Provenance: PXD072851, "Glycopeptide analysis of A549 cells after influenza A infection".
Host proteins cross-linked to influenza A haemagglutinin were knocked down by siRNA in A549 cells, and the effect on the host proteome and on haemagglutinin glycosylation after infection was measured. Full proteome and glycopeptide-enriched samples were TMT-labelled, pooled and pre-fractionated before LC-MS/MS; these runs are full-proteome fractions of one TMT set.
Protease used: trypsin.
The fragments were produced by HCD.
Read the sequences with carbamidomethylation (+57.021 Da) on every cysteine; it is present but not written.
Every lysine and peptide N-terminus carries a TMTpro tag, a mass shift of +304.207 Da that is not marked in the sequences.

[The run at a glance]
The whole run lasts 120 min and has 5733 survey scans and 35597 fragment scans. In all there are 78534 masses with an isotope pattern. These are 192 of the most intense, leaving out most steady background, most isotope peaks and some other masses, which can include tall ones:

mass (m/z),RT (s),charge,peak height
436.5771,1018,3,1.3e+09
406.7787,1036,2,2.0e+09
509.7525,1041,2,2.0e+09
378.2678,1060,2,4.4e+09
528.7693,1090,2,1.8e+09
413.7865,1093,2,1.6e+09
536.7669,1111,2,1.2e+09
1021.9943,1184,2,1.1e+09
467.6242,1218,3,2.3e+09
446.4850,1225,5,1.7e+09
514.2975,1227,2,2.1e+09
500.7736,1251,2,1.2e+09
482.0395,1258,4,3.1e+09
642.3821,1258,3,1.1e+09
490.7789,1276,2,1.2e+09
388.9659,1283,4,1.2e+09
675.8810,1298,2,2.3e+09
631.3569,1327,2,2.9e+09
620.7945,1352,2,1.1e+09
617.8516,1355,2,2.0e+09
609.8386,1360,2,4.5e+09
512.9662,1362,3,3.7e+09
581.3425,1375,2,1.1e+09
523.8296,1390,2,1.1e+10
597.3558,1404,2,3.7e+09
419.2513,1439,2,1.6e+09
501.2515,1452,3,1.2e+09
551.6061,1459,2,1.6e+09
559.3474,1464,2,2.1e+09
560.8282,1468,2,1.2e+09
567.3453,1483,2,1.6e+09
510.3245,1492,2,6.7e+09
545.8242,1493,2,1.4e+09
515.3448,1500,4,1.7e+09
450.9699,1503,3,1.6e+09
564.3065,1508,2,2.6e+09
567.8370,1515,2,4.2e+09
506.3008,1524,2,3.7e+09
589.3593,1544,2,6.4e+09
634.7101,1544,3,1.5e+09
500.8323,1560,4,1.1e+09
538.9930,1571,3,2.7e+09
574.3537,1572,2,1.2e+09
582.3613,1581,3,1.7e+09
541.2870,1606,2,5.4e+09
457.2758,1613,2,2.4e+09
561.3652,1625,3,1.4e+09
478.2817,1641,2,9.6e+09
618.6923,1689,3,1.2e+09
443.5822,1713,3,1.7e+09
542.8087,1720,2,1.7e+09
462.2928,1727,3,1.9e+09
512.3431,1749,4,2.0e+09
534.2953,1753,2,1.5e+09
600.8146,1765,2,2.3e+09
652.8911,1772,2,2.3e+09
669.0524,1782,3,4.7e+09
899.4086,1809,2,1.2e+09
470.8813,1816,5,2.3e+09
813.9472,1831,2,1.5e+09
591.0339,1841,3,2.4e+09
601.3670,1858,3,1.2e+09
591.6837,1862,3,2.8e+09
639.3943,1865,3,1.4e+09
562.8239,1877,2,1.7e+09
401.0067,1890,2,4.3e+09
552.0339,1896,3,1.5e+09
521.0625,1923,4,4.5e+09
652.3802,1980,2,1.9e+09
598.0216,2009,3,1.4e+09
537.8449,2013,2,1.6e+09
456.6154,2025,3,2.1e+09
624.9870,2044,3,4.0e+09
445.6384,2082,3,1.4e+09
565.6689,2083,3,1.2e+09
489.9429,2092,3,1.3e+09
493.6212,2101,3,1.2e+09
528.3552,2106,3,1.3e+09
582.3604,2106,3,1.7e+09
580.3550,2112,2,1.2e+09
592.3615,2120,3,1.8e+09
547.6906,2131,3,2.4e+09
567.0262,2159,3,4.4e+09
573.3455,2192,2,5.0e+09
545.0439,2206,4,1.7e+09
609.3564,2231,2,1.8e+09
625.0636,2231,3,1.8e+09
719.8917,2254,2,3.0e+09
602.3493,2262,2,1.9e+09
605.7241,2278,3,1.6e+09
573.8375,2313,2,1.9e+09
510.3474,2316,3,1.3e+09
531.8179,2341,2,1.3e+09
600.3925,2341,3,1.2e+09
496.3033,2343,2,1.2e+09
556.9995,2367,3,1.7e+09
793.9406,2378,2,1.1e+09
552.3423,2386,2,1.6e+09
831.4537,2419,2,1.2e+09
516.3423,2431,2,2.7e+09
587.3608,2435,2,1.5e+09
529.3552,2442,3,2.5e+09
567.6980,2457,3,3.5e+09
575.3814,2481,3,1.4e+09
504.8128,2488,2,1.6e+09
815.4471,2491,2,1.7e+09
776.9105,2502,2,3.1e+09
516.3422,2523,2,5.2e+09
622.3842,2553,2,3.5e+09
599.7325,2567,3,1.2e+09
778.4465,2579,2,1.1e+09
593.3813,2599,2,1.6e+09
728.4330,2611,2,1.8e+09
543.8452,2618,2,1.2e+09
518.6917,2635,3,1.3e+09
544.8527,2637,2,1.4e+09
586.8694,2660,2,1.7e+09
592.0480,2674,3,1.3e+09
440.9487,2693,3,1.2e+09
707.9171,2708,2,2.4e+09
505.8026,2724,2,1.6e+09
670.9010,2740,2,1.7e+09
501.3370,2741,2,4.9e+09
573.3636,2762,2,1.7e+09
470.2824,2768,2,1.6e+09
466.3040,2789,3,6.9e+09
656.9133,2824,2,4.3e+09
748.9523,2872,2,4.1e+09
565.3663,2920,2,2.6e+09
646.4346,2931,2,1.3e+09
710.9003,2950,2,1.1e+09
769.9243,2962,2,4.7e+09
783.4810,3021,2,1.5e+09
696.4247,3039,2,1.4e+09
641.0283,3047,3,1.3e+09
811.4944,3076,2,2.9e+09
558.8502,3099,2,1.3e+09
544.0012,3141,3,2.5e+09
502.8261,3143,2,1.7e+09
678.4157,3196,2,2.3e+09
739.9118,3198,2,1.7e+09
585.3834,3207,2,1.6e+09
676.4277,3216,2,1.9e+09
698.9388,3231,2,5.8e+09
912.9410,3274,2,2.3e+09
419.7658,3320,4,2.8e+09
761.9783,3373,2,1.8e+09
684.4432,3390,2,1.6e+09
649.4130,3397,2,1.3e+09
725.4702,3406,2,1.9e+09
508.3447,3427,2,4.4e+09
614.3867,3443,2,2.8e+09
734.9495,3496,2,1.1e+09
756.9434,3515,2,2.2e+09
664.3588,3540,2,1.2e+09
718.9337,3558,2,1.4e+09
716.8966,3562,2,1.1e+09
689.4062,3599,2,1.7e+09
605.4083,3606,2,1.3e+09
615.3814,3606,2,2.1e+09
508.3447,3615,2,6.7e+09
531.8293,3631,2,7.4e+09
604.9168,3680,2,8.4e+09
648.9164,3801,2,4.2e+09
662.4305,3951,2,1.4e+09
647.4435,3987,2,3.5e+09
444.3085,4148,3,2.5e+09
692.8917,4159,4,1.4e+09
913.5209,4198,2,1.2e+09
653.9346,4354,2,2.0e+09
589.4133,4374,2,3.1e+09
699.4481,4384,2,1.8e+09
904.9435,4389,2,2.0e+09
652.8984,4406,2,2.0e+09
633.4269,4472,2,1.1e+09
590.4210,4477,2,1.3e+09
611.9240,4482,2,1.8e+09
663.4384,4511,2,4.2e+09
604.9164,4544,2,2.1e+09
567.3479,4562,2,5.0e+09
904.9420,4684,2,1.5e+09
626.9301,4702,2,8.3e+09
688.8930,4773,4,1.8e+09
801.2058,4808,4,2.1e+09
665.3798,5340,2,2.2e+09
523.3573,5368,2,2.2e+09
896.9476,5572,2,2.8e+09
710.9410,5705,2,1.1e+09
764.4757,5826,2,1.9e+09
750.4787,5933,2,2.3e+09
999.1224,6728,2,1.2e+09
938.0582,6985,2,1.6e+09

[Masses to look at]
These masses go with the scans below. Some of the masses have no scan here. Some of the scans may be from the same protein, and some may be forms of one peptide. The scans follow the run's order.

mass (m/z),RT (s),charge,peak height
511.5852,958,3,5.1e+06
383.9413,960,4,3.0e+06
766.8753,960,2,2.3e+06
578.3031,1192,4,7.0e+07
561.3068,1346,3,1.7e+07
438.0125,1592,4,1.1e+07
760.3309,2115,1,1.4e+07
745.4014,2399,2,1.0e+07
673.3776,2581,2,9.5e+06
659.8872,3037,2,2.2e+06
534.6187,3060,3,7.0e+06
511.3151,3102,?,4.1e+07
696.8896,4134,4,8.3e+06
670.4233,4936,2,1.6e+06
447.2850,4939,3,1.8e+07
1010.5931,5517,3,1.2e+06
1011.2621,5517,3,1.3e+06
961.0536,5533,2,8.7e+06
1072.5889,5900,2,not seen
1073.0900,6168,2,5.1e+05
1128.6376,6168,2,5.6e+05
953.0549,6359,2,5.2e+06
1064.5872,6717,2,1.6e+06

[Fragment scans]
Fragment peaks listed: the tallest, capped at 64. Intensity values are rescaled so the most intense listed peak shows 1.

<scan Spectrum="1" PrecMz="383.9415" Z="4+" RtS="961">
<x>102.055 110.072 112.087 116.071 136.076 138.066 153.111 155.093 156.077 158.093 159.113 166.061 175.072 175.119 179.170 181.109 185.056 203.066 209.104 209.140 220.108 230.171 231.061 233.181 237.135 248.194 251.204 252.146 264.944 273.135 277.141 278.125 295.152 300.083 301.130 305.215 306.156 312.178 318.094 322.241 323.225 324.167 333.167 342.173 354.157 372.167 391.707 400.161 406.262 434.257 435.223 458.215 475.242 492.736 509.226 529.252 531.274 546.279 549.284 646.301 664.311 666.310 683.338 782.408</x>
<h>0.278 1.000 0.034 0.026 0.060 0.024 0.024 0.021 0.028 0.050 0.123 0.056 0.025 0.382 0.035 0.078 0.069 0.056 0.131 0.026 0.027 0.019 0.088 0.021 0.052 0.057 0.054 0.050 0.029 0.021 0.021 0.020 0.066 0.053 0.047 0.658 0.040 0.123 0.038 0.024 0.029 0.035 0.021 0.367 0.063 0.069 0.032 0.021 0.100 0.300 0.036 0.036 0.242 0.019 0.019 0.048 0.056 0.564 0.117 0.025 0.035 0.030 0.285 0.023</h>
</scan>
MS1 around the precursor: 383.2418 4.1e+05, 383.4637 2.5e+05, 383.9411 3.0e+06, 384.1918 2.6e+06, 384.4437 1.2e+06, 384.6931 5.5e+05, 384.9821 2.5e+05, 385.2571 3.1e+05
Peptide call: EDDSVHAYHR, 0.99
Source protein: Endonuclease G, mitochondrial (ENDOG, Q14249)
Identified fragments: Imm-E at 102.055 | Imm-H at 110.072 | Imm-R-NH3 at 112.087 | Imm-Y at 136.076 | y1-NH3 at 158.093 | internal-DS-CO at 175.072 | y1 at 175.119 | internal-HA-CO at 181.109 | internal-DS-H2O at 185.056 | internal-DS at 203.066 | internal-HA at 209.104 | internal-VH-CO at 209.140 | internal-DD at 231.061 | internal-VH at 237.135 | internal-YH-CO at 273.135 | y2-NH3 at 295.152 | internal-DDS-H2O at 300.083 | internal-YH at 301.130 | cleaved tag at 305.215 | internal-SVH-H2O at 306.156 | y2 at 312.178 | internal-DDS at 318.094 | internal-SVH at 324.167 | y5^2 at 342.173 | internal-HAY at 372.167 | y6^2 at 391.707 | a1 at 406.262 | b1 at 434.257 | y7^2 at 435.223 | y3-NH3 at 458.215 | y3 at 475.242 | y8^2 at 492.736 | internal-HAYH at 509.226 | y4-NH3 at 529.252 | b2-H2O at 531.274 | y4 at 546.279 | b2 at 549.284 | b3-H2O at 646.301 | b3 at 664.311 | y5-NH3 at 666.310 | y5 at 683.338 | y6 at 782.408

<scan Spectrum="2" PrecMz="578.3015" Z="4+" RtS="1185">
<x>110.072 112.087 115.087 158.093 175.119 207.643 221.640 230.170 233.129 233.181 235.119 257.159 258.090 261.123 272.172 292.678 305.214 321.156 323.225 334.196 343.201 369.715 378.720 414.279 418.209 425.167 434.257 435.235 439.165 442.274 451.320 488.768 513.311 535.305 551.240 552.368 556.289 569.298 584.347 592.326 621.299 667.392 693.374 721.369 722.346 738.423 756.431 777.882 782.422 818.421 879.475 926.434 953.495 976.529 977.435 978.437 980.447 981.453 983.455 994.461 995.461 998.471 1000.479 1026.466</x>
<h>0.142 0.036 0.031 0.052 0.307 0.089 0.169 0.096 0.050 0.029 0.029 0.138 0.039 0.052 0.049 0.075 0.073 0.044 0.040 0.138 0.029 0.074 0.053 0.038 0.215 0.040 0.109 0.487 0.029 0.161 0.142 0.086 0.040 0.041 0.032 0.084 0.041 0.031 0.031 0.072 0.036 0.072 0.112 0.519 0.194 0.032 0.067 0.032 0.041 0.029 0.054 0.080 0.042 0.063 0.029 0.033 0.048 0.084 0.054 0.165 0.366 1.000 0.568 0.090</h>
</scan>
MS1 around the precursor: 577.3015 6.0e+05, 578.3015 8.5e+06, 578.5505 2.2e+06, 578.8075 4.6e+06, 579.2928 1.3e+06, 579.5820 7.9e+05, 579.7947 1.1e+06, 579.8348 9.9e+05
Peptide call: HAATAPPHSCPPDDTK, 0.99
Source protein: Centromere protein C (CENPC, Q03188)
Identified fragments: Imm-H at 110.072 | b1^2 at 221.640 | b2^2 at 257.159 | b3^2 at 292.678 | cleaved tag at 305.214 | b4^2 at 343.201 | b5-H2O^2 at 369.715 | b5^2 at 378.720 | a1 at 414.279 | internal-PPDD at 425.167 | b1 at 442.274 | y1 at 451.320 | y6^2 at 488.768 | b2 at 513.311 | y2 at 552.368 | b3 at 584.347 | y3 at 667.392 | b5-H2O at 738.423 | b5 at 756.431 | y11^2 at 777.882 | y4 at 782.422 | y5 at 879.475 | y6 at 976.529

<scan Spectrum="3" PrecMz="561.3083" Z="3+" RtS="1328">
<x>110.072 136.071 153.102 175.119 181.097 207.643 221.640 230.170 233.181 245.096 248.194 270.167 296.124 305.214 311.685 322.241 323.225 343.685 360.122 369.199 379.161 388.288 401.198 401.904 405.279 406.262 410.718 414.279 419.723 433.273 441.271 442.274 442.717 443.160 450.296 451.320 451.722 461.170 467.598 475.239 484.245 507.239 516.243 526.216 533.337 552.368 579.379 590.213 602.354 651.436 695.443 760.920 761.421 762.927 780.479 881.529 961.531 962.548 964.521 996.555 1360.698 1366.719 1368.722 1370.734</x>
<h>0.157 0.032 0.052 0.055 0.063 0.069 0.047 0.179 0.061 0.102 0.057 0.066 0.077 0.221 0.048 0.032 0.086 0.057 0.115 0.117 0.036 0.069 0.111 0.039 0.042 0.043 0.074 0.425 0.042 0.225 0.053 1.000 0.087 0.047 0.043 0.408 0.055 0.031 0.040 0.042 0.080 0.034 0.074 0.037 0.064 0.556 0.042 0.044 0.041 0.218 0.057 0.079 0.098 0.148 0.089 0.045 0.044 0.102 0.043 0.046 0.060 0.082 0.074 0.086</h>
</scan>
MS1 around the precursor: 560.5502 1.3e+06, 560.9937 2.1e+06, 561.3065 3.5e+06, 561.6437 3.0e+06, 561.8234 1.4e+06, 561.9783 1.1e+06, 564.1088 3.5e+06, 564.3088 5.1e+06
Peptide call: HPM(ox)DTEVTK, 0.99
Source protein: AP-2 complex subunit alpha-2 (AP2A2, O94973)
Identified fragments: Imm-H at 110.072 | b1^2 at 221.640 | internal-PM(ox) at 245.096 | b2^2 at 270.167 | cleaved tag at 305.214 | b3^2 at 343.685 | internal-PM(ox)D at 360.122 | b4^2 at 401.198 | a1 at 414.279 | y5^2 at 441.271 | b1 at 442.274 | b5-H2O^2 at 442.717 | y1 at 451.320 | b5^2 at 451.722 | internal-PM(ox)DT at 461.170 | b6-H2O^2 at 507.239 | b6^2 at 516.243 | y2 at 552.368 | internal-PM(ox)DTE at 590.213 | y3 at 651.436 | y4 at 780.479 | y5 at 881.529 | y6 at 996.555

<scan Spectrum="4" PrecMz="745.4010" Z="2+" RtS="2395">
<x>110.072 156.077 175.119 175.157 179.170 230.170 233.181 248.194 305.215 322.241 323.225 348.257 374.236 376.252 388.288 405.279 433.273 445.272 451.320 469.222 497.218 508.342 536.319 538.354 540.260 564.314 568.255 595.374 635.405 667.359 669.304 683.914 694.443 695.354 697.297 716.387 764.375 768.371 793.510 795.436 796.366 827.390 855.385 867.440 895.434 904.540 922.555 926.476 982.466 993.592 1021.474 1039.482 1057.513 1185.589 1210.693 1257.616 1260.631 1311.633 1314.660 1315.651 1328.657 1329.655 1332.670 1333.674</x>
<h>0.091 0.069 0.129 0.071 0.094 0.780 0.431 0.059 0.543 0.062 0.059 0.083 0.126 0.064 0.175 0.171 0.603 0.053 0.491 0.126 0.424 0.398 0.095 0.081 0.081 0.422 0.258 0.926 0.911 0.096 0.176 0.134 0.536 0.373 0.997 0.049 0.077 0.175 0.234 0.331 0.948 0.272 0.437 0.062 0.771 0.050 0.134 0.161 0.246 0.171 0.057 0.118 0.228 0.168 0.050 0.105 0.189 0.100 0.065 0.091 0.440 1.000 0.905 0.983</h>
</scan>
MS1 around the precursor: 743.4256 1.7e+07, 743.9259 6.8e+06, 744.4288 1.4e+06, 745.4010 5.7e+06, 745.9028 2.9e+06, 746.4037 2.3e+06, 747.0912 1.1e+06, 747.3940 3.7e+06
Peptide call: QMMCPSK, 0.90
Source protein: Protein bicaudal C homolog 1 (BICC1, Q9H694)
Identified fragments: cleaved tag at 305.215 | a1 at 405.279 | b1 at 433.273 | y1 at 451.320 | a2 at 536.319 | y2 at 538.354 | b2 at 564.314 | y3 at 635.405 | a3 at 667.359 | b3 at 695.354 | y4 at 795.436 | a4 at 827.390 | b4 at 855.385 | y5 at 926.476 | y6 at 1057.513

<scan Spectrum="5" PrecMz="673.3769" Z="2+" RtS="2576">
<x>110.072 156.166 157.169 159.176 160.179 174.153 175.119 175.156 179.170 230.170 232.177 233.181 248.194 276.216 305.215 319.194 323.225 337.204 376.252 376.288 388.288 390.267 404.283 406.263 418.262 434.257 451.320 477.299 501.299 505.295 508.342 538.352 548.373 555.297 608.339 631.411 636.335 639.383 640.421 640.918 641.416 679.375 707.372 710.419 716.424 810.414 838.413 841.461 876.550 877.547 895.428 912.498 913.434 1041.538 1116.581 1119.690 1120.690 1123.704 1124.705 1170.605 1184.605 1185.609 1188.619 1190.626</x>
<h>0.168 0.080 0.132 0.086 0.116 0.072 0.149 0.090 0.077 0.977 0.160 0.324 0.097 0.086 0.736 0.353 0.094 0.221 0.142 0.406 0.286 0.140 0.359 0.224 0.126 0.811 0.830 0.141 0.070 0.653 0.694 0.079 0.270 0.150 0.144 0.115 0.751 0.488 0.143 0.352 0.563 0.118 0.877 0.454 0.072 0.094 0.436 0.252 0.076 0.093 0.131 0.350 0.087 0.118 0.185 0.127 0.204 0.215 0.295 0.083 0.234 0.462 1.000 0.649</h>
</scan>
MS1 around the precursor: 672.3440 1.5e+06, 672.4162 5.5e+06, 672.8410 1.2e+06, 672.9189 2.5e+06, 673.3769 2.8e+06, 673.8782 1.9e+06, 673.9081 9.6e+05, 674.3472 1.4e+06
Peptide call: EAMAMGK, 0.99
Source protein: DENN domain-containing protein 10 (DENND10, Q8TCE6) (or a close relative)
Identified fragments: cleaved tag at 305.215 | a1 at 406.263 | b1 at 434.257 | y1 at 451.320 | a2 at 477.299 | b2 at 505.295 | y2 at 508.342 | a3 at 608.339 | b3 at 636.335 | y3 at 639.383 | a4 at 679.375 | b4 at 707.372 | y4 at 710.419 | a5 at 810.414 | b5 at 838.413 | y5 at 841.461 | b6 at 895.428 | y6 at 912.498

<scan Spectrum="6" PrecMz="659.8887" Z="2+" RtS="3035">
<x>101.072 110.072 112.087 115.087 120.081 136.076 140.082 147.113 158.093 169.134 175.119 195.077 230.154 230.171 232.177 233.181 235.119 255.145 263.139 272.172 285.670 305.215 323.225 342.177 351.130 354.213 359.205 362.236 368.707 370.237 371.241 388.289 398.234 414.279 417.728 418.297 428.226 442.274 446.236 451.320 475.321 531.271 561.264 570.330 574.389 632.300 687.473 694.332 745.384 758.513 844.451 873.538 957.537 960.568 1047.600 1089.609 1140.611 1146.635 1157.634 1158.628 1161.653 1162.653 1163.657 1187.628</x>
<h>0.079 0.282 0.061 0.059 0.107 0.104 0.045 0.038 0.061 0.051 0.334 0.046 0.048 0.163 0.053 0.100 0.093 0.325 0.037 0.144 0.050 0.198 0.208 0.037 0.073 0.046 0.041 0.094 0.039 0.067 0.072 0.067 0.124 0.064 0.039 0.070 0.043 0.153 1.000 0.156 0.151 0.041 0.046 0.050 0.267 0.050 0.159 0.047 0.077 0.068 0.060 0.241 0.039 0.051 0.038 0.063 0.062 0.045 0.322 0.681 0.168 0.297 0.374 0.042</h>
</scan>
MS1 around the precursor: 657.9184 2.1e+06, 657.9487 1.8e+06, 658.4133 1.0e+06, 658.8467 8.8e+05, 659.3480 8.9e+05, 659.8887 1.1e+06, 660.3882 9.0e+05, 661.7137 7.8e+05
Peptide call: GLVLADSSPR, 0.99
Source protein: Junctional cadherin 5-associated protein (JCAD, Q9P266)
Identified fragments: Imm-R-NH3 at 112.087 | y1-NH3 at 158.093 | y1 at 175.119 | y2-NH3 at 255.145 | y2 at 272.172 | cleaved tag at 305.215 | y3-NH3 at 342.177 | y3 at 359.205 | b1 at 362.236 | y4-H2O at 428.226 | y4 at 446.236 | b2 at 475.321 | y5 at 561.264 | b3 at 574.389 | y6 at 632.300 | b4 at 687.473 | y7 at 745.384 | b5 at 758.513 | y8 at 844.451 | b6 at 873.538 | y9 at 957.537 | b7 at 960.568 | b8 at 1047.600

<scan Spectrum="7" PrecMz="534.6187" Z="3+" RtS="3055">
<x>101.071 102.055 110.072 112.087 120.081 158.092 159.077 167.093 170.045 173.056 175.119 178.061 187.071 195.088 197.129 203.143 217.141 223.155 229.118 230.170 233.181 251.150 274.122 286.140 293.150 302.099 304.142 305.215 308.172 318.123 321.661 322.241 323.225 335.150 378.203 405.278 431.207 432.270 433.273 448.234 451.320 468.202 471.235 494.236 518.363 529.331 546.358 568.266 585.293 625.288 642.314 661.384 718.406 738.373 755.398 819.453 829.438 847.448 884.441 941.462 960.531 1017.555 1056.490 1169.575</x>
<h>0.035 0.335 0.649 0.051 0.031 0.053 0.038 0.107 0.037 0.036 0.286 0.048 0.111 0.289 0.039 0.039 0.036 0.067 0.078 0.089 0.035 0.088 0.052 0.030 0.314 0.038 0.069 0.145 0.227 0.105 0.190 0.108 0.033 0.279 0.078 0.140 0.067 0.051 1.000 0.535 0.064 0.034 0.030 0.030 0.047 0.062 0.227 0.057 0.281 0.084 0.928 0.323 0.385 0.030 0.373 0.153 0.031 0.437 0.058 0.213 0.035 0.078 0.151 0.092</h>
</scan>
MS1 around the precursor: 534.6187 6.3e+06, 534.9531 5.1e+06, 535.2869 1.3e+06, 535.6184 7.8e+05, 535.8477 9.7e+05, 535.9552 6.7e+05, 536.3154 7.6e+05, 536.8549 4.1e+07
Peptide call: QLDGELGHLCR, 0.99
Source protein: 5-taurinomethyluridine-[tRNA] synthase subunit GTPB3, mitochondrial (GTPBP3, Q969Y2)
Identified fragments: Imm-Q at 101.071 | Imm-E at 102.055 | Imm-H at 110.072 | Imm-R-NH3 at 112.087 | y1-NH3 at 158.092 | internal-GE-CO at 159.077 | internal-GH-CO at 167.093 | internal-DG at 173.056 | y1 at 175.119 | internal-GE at 187.071 | internal-GH at 195.088 | internal-HL-CO at 223.155 | internal-LD at 229.118 | internal-HL at 251.150 | internal-LC at 274.122 | internal-LDG at 286.140 | y4^2 at 293.150 | internal-DGE at 302.099 | cleaved tag at 305.215 | internal-LGH at 308.172 | y2-NH3 at 318.123 | y5^2 at 321.661 | y2 at 335.150 | y6^2 at 378.203 | a1 at 405.278 | y3-NH3 at 431.207 | b1 at 433.273 | y3 at 448.234 | internal-GHLC at 468.202 | y8^2 at 471.235 | a2 at 518.363 | b2-NH3 at 529.331 | b2 at 546.358 | y4-NH3 at 568.266 | y4 at 585.293 | y5-NH3 at 625.288 | y5 at 642.314 | b3 at 661.384 | b4 at 718.406 | y6-NH3 at 738.373 | y6 at 755.398 | a5 at 819.453 | b5-H2O at 829.438 | b5 at 847.448 | y7 at 884.441 | y8 at 941.462 | b6 at 960.531 | b7 at 1017.555 | y9 at 1056.490 | y10 at 1169.575

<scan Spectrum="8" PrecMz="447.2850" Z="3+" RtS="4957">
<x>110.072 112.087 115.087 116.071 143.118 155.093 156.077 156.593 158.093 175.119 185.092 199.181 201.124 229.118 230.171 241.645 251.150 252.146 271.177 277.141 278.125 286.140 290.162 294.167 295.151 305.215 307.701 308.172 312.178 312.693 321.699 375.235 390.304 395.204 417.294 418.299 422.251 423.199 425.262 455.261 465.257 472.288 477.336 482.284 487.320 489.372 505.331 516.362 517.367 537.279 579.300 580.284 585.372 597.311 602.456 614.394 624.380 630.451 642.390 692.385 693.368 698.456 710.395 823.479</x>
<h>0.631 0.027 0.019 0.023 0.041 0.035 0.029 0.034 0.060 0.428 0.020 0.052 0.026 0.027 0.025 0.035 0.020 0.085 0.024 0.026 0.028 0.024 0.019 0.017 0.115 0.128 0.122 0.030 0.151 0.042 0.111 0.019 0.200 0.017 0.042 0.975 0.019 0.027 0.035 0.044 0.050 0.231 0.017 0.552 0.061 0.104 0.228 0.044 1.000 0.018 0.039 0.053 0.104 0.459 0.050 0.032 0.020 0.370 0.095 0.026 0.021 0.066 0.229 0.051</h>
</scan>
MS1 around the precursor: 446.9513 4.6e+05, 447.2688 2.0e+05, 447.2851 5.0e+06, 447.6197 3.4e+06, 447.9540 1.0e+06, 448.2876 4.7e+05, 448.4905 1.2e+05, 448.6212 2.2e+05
Peptide call: LVLLDGIHR, 0.99
Source protein: von Willebrand factor A domain-containing protein 8 (VWA8, A3KMH1)
Identified fragments: Imm-H at 110.072 | Imm-R-NH3 at 112.087 | y2^2 at 156.593 | y1-NH3 at 158.093 | y1 at 175.119 | internal-LD-CO at 201.124 | internal-LD at 229.118 | y4^2 at 241.645 | internal-IH at 251.150 | internal-LDG at 286.140 | y2-H2O at 294.167 | y2-NH3 at 295.151 | cleaved tag at 305.215 | internal-GIH at 308.172 | y2 at 312.178 | a1 at 390.304 | b1 at 418.299 | internal-DGIH at 423.199 | y3 at 425.262 | y4-NH3 at 465.257 | y4 at 482.284 | a2 at 489.372 | b2 at 517.367 | y5-H2O at 579.300 | y5-NH3 at 580.284 | y5 at 597.311 | a3 at 602.456 | b3 at 630.451 | y6-H2O at 692.385 | y6-NH3 at 693.368 | y6 at 710.395 | y7 at 823.479

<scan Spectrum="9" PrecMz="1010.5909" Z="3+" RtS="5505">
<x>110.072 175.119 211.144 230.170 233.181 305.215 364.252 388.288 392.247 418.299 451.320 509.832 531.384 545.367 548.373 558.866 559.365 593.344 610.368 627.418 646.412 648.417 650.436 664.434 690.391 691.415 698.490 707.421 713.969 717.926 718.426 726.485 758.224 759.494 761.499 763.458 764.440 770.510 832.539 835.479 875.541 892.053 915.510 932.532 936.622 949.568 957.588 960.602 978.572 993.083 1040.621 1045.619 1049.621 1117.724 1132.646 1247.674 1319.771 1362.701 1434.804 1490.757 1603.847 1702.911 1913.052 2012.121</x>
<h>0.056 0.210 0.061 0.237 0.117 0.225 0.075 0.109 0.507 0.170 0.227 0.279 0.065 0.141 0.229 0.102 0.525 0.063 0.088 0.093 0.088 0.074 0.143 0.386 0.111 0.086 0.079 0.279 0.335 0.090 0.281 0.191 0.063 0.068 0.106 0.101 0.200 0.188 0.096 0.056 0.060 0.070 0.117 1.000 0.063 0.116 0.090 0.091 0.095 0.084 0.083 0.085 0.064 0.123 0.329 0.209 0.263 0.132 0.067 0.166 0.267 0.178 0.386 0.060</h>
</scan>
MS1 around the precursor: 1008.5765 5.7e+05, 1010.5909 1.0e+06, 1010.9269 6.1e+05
Peptide call: SPPKVPIVIQDDSLPAGPPPQIR, 0.99
Source protein: SUZ RNA-binding domain-containing (SZRD1, Q7Z422)
Identified fragments: y1 at 175.119 | internal-PI at 211.144 | cleaved tag at 305.215 | a1 at 364.252 | b1 at 392.247 | b4^2 at 509.832 | b5^2 at 559.365 | y5-NH3 at 593.344 | y5 at 610.368 | internal-PPK at 627.418 | b7^2 at 664.434 | y6-NH3 at 690.391 | y6 at 707.421 | b8^2 at 713.969 | internal-PPKV at 726.485 | b9-H2O^2 at 761.499 | y7 at 764.440 | b9^2 at 770.510 | y8 at 835.479 | b11^2 at 892.053 | y9-NH3 at 915.510 | y9 at 932.532 | internal-PPKVPI at 936.622 | b12^2 at 949.568 | b13^2 at 993.083 | b14-H2O^2 at 1040.621 | y10 at 1045.619 | b14^2 at 1049.621 | b5 at 1117.724 | y11 at 1132.646 | y12 at 1247.674 | y22^2 at 1319.771 | y13 at 1362.701 | y14 at 1490.757 | y15 at 1603.847 | y16 at 1702.911 | y18 at 1913.052 | y19 at 2012.121

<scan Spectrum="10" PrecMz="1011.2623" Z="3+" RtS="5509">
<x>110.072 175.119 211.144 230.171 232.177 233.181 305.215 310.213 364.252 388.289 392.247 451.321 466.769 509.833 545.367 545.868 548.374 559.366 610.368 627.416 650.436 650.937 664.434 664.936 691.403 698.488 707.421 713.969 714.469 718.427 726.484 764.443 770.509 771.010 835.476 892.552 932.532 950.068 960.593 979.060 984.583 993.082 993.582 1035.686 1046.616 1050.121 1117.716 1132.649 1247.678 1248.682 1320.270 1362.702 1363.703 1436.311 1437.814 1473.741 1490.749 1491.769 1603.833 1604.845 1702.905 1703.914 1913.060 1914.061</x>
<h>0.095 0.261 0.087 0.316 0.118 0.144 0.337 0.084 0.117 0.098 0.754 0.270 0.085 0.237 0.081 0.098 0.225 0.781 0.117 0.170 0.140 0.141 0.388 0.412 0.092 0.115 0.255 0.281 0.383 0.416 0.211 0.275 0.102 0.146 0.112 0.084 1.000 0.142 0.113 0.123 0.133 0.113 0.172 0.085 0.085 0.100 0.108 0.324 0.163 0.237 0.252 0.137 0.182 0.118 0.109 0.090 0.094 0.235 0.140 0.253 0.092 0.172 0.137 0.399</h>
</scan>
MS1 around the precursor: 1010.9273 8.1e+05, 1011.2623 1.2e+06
Peptide call: SPPKVPIVIQDDSLPAGPPPQIR selected as M+2, 0.85; else SPPKVPIVIQ(deam)DDSLPAGPPPQIR selected as M+1, 0.15
The 1 Da shift has two readings: isotope or deamidation.
Source protein: SUZ RNA-binding domain-containing (SZRD1, Q7Z422)
Identified fragments, taking the likeliest candidate: y1 at 175.119 | internal-PI at 211.144 | cleaved tag at 305.215 | internal-VPI at 310.213 | a1 at 364.252 | b1 at 392.247 | y9^2 at 466.769 | b4^2 at 509.833 | b5^2 at 559.366 | y5 at 610.368 | internal-PPK at 627.416 | b7^2 at 664.434 | b7^2+i at 664.936 | y6 at 707.421 | b8^2 at 713.969 | b8^2+i at 714.469 | internal-PPKV at 726.484 | y7 at 764.443 | b9^2 at 770.509 | b9^2+i at 771.010 | y8 at 835.476 | y9 at 932.532 | b13^2 at 993.082 | b13^2+i at 993.582 | b5 at 1117.716 | y11 at 1132.649 | y12 at 1247.678 | y12+i at 1248.682 | y13 at 1362.702 | y13+i at 1363.703 | y14-NH3 at 1473.741 | y14 at 1490.749 | y15 at 1603.833 | y15+i at 1604.845 | y16 at 1702.905 | y16+i at 1703.914 | y18 at 1913.060 | y18+i at 1914.061

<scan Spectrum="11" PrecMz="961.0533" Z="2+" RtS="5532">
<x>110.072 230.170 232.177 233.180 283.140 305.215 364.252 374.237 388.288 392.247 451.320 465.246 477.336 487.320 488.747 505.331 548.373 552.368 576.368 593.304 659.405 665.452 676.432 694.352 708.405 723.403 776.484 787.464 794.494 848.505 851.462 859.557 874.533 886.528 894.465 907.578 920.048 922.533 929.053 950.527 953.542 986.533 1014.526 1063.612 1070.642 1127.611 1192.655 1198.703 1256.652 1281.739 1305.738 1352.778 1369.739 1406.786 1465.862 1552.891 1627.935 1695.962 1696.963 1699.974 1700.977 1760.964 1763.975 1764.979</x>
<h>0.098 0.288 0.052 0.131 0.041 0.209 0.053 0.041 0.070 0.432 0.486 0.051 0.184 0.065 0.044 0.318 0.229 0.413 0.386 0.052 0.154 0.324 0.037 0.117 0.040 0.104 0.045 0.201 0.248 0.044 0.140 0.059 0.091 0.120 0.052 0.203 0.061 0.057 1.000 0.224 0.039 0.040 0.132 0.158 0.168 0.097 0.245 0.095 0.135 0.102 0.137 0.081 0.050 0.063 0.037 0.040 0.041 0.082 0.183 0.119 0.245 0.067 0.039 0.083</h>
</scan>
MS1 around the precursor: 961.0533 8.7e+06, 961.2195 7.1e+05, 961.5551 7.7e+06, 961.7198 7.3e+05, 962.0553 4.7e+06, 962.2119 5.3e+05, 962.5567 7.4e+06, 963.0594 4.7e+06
Peptide call: SIAM(ox)QYLELTK, 0.99
Source protein: von Willebrand factor A domain-containing protein 8 (VWA8, A3KMH1)
Identified fragments: cleaved tag at 305.215 | a1 at 364.252 | b1 at 392.247 | y1 at 451.320 | a2 at 477.336 | b2-H2O at 487.320 | b2 at 505.331 | a3 at 548.373 | y2 at 552.368 | b3 at 576.368 | b4-CH4SO at 659.405 | y3 at 665.452 | b4 at 723.403 | y4-H2O at 776.484 | b5-CH4SO at 787.464 | y4 at 794.494 | b5 at 851.462 | y5 at 907.578 | prec-CH4SO^2 at 929.053 | b6-CH4SO at 950.527 | a6 at 986.533 | b6 at 1014.526 | b7-CH4SO at 1063.612 | y6 at 1070.642 | b7 at 1127.611 | b8-CH4SO at 1192.655 | y7 at 1198.703 | b8 at 1256.652 | y8-CH4SO at 1281.739 | b9-CH4SO at 1305.738 | y9-CH4SO at 1352.778 | b9 at 1369.739 | b10-CH4SO at 1406.786 | y10-CH4SO at 1465.862

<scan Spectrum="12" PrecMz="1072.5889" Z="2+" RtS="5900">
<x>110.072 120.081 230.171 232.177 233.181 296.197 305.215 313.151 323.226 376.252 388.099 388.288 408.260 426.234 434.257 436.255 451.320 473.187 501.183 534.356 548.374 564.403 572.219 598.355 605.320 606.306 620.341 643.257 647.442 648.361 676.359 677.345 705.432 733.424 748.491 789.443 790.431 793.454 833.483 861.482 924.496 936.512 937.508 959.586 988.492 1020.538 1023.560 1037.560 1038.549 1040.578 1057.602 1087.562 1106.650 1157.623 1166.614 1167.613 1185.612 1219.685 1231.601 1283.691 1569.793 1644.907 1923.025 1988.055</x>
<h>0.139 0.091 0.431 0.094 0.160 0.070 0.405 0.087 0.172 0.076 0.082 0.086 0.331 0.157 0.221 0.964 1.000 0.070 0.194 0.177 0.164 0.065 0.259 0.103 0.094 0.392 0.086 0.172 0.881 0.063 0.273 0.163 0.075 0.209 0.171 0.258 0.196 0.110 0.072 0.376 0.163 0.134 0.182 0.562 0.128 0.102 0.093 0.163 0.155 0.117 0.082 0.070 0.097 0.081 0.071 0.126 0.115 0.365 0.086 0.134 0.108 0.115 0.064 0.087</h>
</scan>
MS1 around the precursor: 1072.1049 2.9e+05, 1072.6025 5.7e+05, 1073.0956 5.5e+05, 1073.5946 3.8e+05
Peptide call: MPSLQPVVMCVM(ox)K, 0.95
Source protein: Negative elongation factor B (NELFB, Q8WX92)
Identified fragments: internal-PVV at 296.197 | cleaved tag at 305.215 | a1 at 408.260 | internal-PSLQ at 426.234 | b1 at 436.255 | y1 at 451.320 | y2-CH4SO at 534.356 | y2 at 598.355 | b3 at 620.341 | a4 at 705.432 | b4 at 733.424 | y4-CH4SO at 793.454 | a5 at 833.483 | b5 at 861.482 | y5-CH4SO at 924.496 | y5 at 988.492 | y6-CH4SO at 1023.560 | b7-NH3 at 1040.578 | b7 at 1057.602 | y6 at 1087.562 | y8-CH4SO at 1219.685 | y8 at 1283.691 | y12-CH4SO at 1644.907

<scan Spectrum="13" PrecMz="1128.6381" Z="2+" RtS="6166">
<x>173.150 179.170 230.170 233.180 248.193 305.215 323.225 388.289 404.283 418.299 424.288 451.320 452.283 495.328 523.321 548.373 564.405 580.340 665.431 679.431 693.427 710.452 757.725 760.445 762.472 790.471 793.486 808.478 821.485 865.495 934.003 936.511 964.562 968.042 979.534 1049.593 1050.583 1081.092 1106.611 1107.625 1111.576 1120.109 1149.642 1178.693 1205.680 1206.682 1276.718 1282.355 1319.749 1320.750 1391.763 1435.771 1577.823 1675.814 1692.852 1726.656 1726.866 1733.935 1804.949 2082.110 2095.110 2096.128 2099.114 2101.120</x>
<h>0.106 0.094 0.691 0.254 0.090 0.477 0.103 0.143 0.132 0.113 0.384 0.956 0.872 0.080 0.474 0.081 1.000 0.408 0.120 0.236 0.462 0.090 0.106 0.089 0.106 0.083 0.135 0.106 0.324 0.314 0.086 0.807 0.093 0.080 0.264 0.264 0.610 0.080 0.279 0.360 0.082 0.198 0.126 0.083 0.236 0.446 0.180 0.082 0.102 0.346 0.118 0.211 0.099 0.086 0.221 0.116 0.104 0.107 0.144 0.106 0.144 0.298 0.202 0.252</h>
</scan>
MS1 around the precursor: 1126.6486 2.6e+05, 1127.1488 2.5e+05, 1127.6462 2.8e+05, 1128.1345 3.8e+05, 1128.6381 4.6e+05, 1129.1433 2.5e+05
Peptide call: FAGLQDLGVANGEDLK selected as M+1, 0.99
Source protein: Negative elongation factor B (NELFB, Q8WX92)
Identified fragments: cleaved tag at 305.215 | a1 at 424.288 | y1 at 451.320 | b1 at 452.283 | a2 at 495.328 | b2 at 523.321 | y2 at 564.405 | b3 at 580.340 | a4 at 665.431 | y3 at 679.431 | b4 at 693.427 | y4-H2O at 790.471 | a5 at 793.486 | y4 at 808.478 | b5 at 821.485 | y5 at 865.495 | b6 at 936.511 | y6 at 979.534 | b7 at 1049.593 | y7 at 1050.583 | b8 at 1106.611 | b8+i at 1107.625 | y8 at 1149.642 | b9 at 1205.680 | b9+i at 1206.682 | b10 at 1276.718 | y10 at 1319.749 | y10+i at 1320.750 | b15 at 1804.949

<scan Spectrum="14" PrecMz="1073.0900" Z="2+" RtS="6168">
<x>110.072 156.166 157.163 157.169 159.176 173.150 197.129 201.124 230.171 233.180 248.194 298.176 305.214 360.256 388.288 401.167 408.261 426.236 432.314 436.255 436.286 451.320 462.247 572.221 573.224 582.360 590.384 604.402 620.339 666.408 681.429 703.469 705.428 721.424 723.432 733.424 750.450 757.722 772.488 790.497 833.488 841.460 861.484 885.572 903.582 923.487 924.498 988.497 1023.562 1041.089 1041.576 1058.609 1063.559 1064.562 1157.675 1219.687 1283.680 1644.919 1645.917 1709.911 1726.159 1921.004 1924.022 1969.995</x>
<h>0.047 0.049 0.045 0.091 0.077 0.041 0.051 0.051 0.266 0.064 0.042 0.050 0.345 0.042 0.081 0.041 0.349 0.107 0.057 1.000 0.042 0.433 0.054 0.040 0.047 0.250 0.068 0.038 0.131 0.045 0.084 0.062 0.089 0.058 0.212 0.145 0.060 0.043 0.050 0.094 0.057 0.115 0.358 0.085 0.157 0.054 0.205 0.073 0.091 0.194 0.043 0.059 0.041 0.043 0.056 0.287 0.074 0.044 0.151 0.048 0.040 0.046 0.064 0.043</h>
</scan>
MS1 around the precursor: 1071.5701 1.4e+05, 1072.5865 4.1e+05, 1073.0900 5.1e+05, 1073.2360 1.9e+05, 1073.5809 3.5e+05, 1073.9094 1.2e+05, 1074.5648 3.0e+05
Peptide call: MPSLQPVVM(ox)CVMK selected as M+1, 0.99
Source protein: Negative elongation factor B (NELFB, Q8WX92)
Identified fragments: internal-PV at 197.129 | internal-SL at 201.124 | internal-PSL at 298.176 | cleaved tag at 305.214 | a1 at 408.261 | internal-PSLQ at 426.236 | b1 at 436.255 | y1 at 451.320 | y2 at 582.360 | b3 at 620.339 | y3 at 681.429 | a4 at 705.428 | b4 at 733.424 | a5 at 833.488 | y4 at 841.460 | b5 at 861.484 | y5-CH4SO at 924.498 | y5 at 988.497 | y6-CH4SO at 1023.562 | y8-CH4SO at 1219.687 | y8 at 1283.680 | y12-CH4SO at 1644.919 | y12-CH4SO+i at 1645.917

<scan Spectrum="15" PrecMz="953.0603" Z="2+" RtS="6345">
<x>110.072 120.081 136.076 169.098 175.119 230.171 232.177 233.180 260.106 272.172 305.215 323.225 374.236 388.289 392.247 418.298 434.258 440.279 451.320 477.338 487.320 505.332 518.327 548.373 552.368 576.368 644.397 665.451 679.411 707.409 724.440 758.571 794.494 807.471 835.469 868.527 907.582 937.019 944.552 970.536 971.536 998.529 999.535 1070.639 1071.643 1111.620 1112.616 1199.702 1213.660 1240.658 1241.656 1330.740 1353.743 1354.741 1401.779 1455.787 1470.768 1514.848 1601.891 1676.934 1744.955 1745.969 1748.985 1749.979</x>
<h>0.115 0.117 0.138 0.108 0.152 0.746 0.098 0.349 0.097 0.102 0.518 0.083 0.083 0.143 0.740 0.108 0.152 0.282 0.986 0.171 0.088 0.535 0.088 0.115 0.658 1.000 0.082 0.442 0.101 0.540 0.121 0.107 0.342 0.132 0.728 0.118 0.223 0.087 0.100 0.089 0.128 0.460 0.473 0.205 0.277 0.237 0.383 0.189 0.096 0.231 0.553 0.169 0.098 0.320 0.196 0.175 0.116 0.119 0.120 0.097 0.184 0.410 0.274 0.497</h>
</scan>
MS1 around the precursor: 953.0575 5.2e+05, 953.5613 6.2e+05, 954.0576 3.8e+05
Against scan 11, the neutral mass is about 15.99 Da lighter. Shared peaks include that scan's b2, b3, y1, y2, y3, y4, y5 and y6. Shifted by that mass: that scan's b4 to 707.409, b5 to 835.469, b6 to 998.529, b7 to 1111.620, b8 to 1240.658.
Peptide call: SIAMQYLELTK, 0.99
Source protein: von Willebrand factor A domain-containing protein 8 (VWA8, A3KMH1)
Identified fragments: Imm-Y at 136.076 | internal-MQ at 260.106 | cleaved tag at 305.215 | b1 at 392.247 | y1 at 451.320 | a2 at 477.338 | b2-H2O at 487.320 | b2 at 505.332 | a3 at 548.373 | y2 at 552.368 | b3 at 576.368 | y3 at 665.451 | a4 at 679.411 | b4 at 707.409 | y4 at 794.494 | a5 at 807.471 | b5 at 835.469 | y5 at 907.582 | a6 at 970.536 | b6 at 998.529 | b6+i at 999.535 | y6 at 1070.639 | b7 at 1111.620 | b8 at 1240.658 | b9 at 1353.743

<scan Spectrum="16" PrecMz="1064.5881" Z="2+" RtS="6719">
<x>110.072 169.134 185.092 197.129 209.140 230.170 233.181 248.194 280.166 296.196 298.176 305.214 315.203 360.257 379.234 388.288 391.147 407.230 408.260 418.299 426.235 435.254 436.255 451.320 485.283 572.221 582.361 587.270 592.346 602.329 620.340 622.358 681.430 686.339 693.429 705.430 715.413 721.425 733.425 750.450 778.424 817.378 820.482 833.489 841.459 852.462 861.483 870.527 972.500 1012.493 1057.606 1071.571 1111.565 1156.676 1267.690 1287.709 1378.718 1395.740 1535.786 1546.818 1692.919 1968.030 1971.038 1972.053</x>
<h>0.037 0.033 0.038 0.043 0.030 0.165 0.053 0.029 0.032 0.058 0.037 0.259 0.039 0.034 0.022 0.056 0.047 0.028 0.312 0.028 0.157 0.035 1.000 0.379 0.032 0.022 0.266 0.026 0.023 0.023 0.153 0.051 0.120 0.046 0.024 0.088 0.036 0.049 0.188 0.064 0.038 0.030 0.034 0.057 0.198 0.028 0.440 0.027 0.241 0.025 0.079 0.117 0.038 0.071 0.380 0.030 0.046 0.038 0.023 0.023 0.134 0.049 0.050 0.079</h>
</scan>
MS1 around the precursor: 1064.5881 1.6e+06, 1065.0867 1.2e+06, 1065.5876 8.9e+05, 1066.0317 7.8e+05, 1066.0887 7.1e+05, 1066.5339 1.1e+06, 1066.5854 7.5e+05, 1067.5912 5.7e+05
Compared with scan 12, the neutral mass is about 16.00 Da lighter. The peaks in common include scan 12's b1, b3, b4, b5, b7 and y1. Moved by the same mass: that scan's y2 to 582.361, y5 to 972.500, y6 to 1071.571, y8 to 1267.690.
Peptide call: MPSLQPVVMCVMK, 0.99
Source protein: Negative elongation factor B (NELFB, Q8WX92)
Identified fragments: internal-PV-CO at 169.134 | internal-PS at 185.092 | internal-PV at 197.129 | internal-PSL-H2O at 280.166 | internal-PVV at 296.196 | internal-PSL at 298.176 | cleaved tag at 305.214 | internal-VMC at 391.147 | a1 at 408.260 | internal-PSLQ at 426.235 | b1 at 436.255 | y1 at 451.320 | y2 at 582.361 | internal-PVVMC at 587.270 | a3 at 592.346 | b3-H2O at 602.329 | b3 at 620.340 | internal-PSLQPV at 622.358 | y3 at 681.430 | internal-PVVMCV at 686.339 | a4 at 705.430 | b4-H2O at 715.413 | b4 at 733.425 | a5 at 833.489 | y4 at 841.459 | b5 at 861.483 | y5 at 972.500 | b7 at 1057.606 | y6 at 1071.571 | b8 at 1156.676 | y8 at 1267.690 | b9 at 1287.709 | y9-NH3 at 1378.718 | y9 at 1395.740 | b11 at 1546.818 | y12 at 1692.919

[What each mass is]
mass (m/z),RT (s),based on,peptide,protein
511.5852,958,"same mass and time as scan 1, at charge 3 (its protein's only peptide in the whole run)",EDDSVHAYHR,ENDOG (rests on one peptide)
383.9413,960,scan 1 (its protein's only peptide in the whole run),EDDSVHAYHR,ENDOG (rests on one peptide)
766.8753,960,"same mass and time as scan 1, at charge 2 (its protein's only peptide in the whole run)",EDDSVHAYHR,ENDOG (rests on one peptide)
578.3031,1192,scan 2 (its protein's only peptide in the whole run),HAATAPPHSCPPDDTK,CENPC (rests on one peptide)
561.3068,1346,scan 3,HPM(ox)DTEVTK,AP2A2
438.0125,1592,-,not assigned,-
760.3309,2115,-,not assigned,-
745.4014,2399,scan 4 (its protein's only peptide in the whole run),QMMCPSK,BICC1 (rests on one peptide)
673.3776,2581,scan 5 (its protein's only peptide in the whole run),EAMAMGK,DENND10 (or a close relative) (rests on one peptide)
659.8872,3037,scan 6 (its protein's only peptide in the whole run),GLVLADSSPR,JCAD (rests on one peptide)
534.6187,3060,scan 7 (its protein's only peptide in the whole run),QLDGELGHLCR,GTPBP3 (rests on one peptide)
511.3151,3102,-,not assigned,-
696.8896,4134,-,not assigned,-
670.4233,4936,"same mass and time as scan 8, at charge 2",LVLLDGIHR,VWA8
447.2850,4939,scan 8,LVLLDGIHR,VWA8
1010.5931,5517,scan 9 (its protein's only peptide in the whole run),SPPKVPIVIQDDSLPAGPPPQIR,SZRD1 (rests on one peptide)
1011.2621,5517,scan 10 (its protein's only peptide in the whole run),SPPKVPIVIQDDSLPAGPPPQIR selected as M+2,SZRD1 (rests on one peptide)
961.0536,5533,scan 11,SIAM(ox)QYLELTK,VWA8
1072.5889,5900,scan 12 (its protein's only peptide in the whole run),MPSLQPVVMCVM(ox)K,NELFB (rests on one peptide)
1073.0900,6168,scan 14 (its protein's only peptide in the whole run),MPSLQPVVM(ox)CVMK selected as M+1,NELFB (rests on one peptide)
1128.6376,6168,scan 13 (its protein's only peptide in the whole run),FAGLQDLGVANGEDLK selected as M+1,NELFB (rests on one peptide)
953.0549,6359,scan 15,SIAMQYLELTK,VWA8
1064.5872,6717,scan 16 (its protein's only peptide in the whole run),MPSLQPVVMCVMK,NELFB (rests on one peptide)

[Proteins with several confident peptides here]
- Scans 8, 11 and 15: 2 peptides of von Willebrand factor A domain-containing protein 8 (VWA8, A3KMH1). These scans cover residues 118-128 and 510-518 of its 1905 residues.
- Scans 12, 13, 14 and 16: 2 peptides of Negative elongation factor B (NELFB, Q8WX92). These scans cover residues 2-17 and 106-118 of its 580 residues.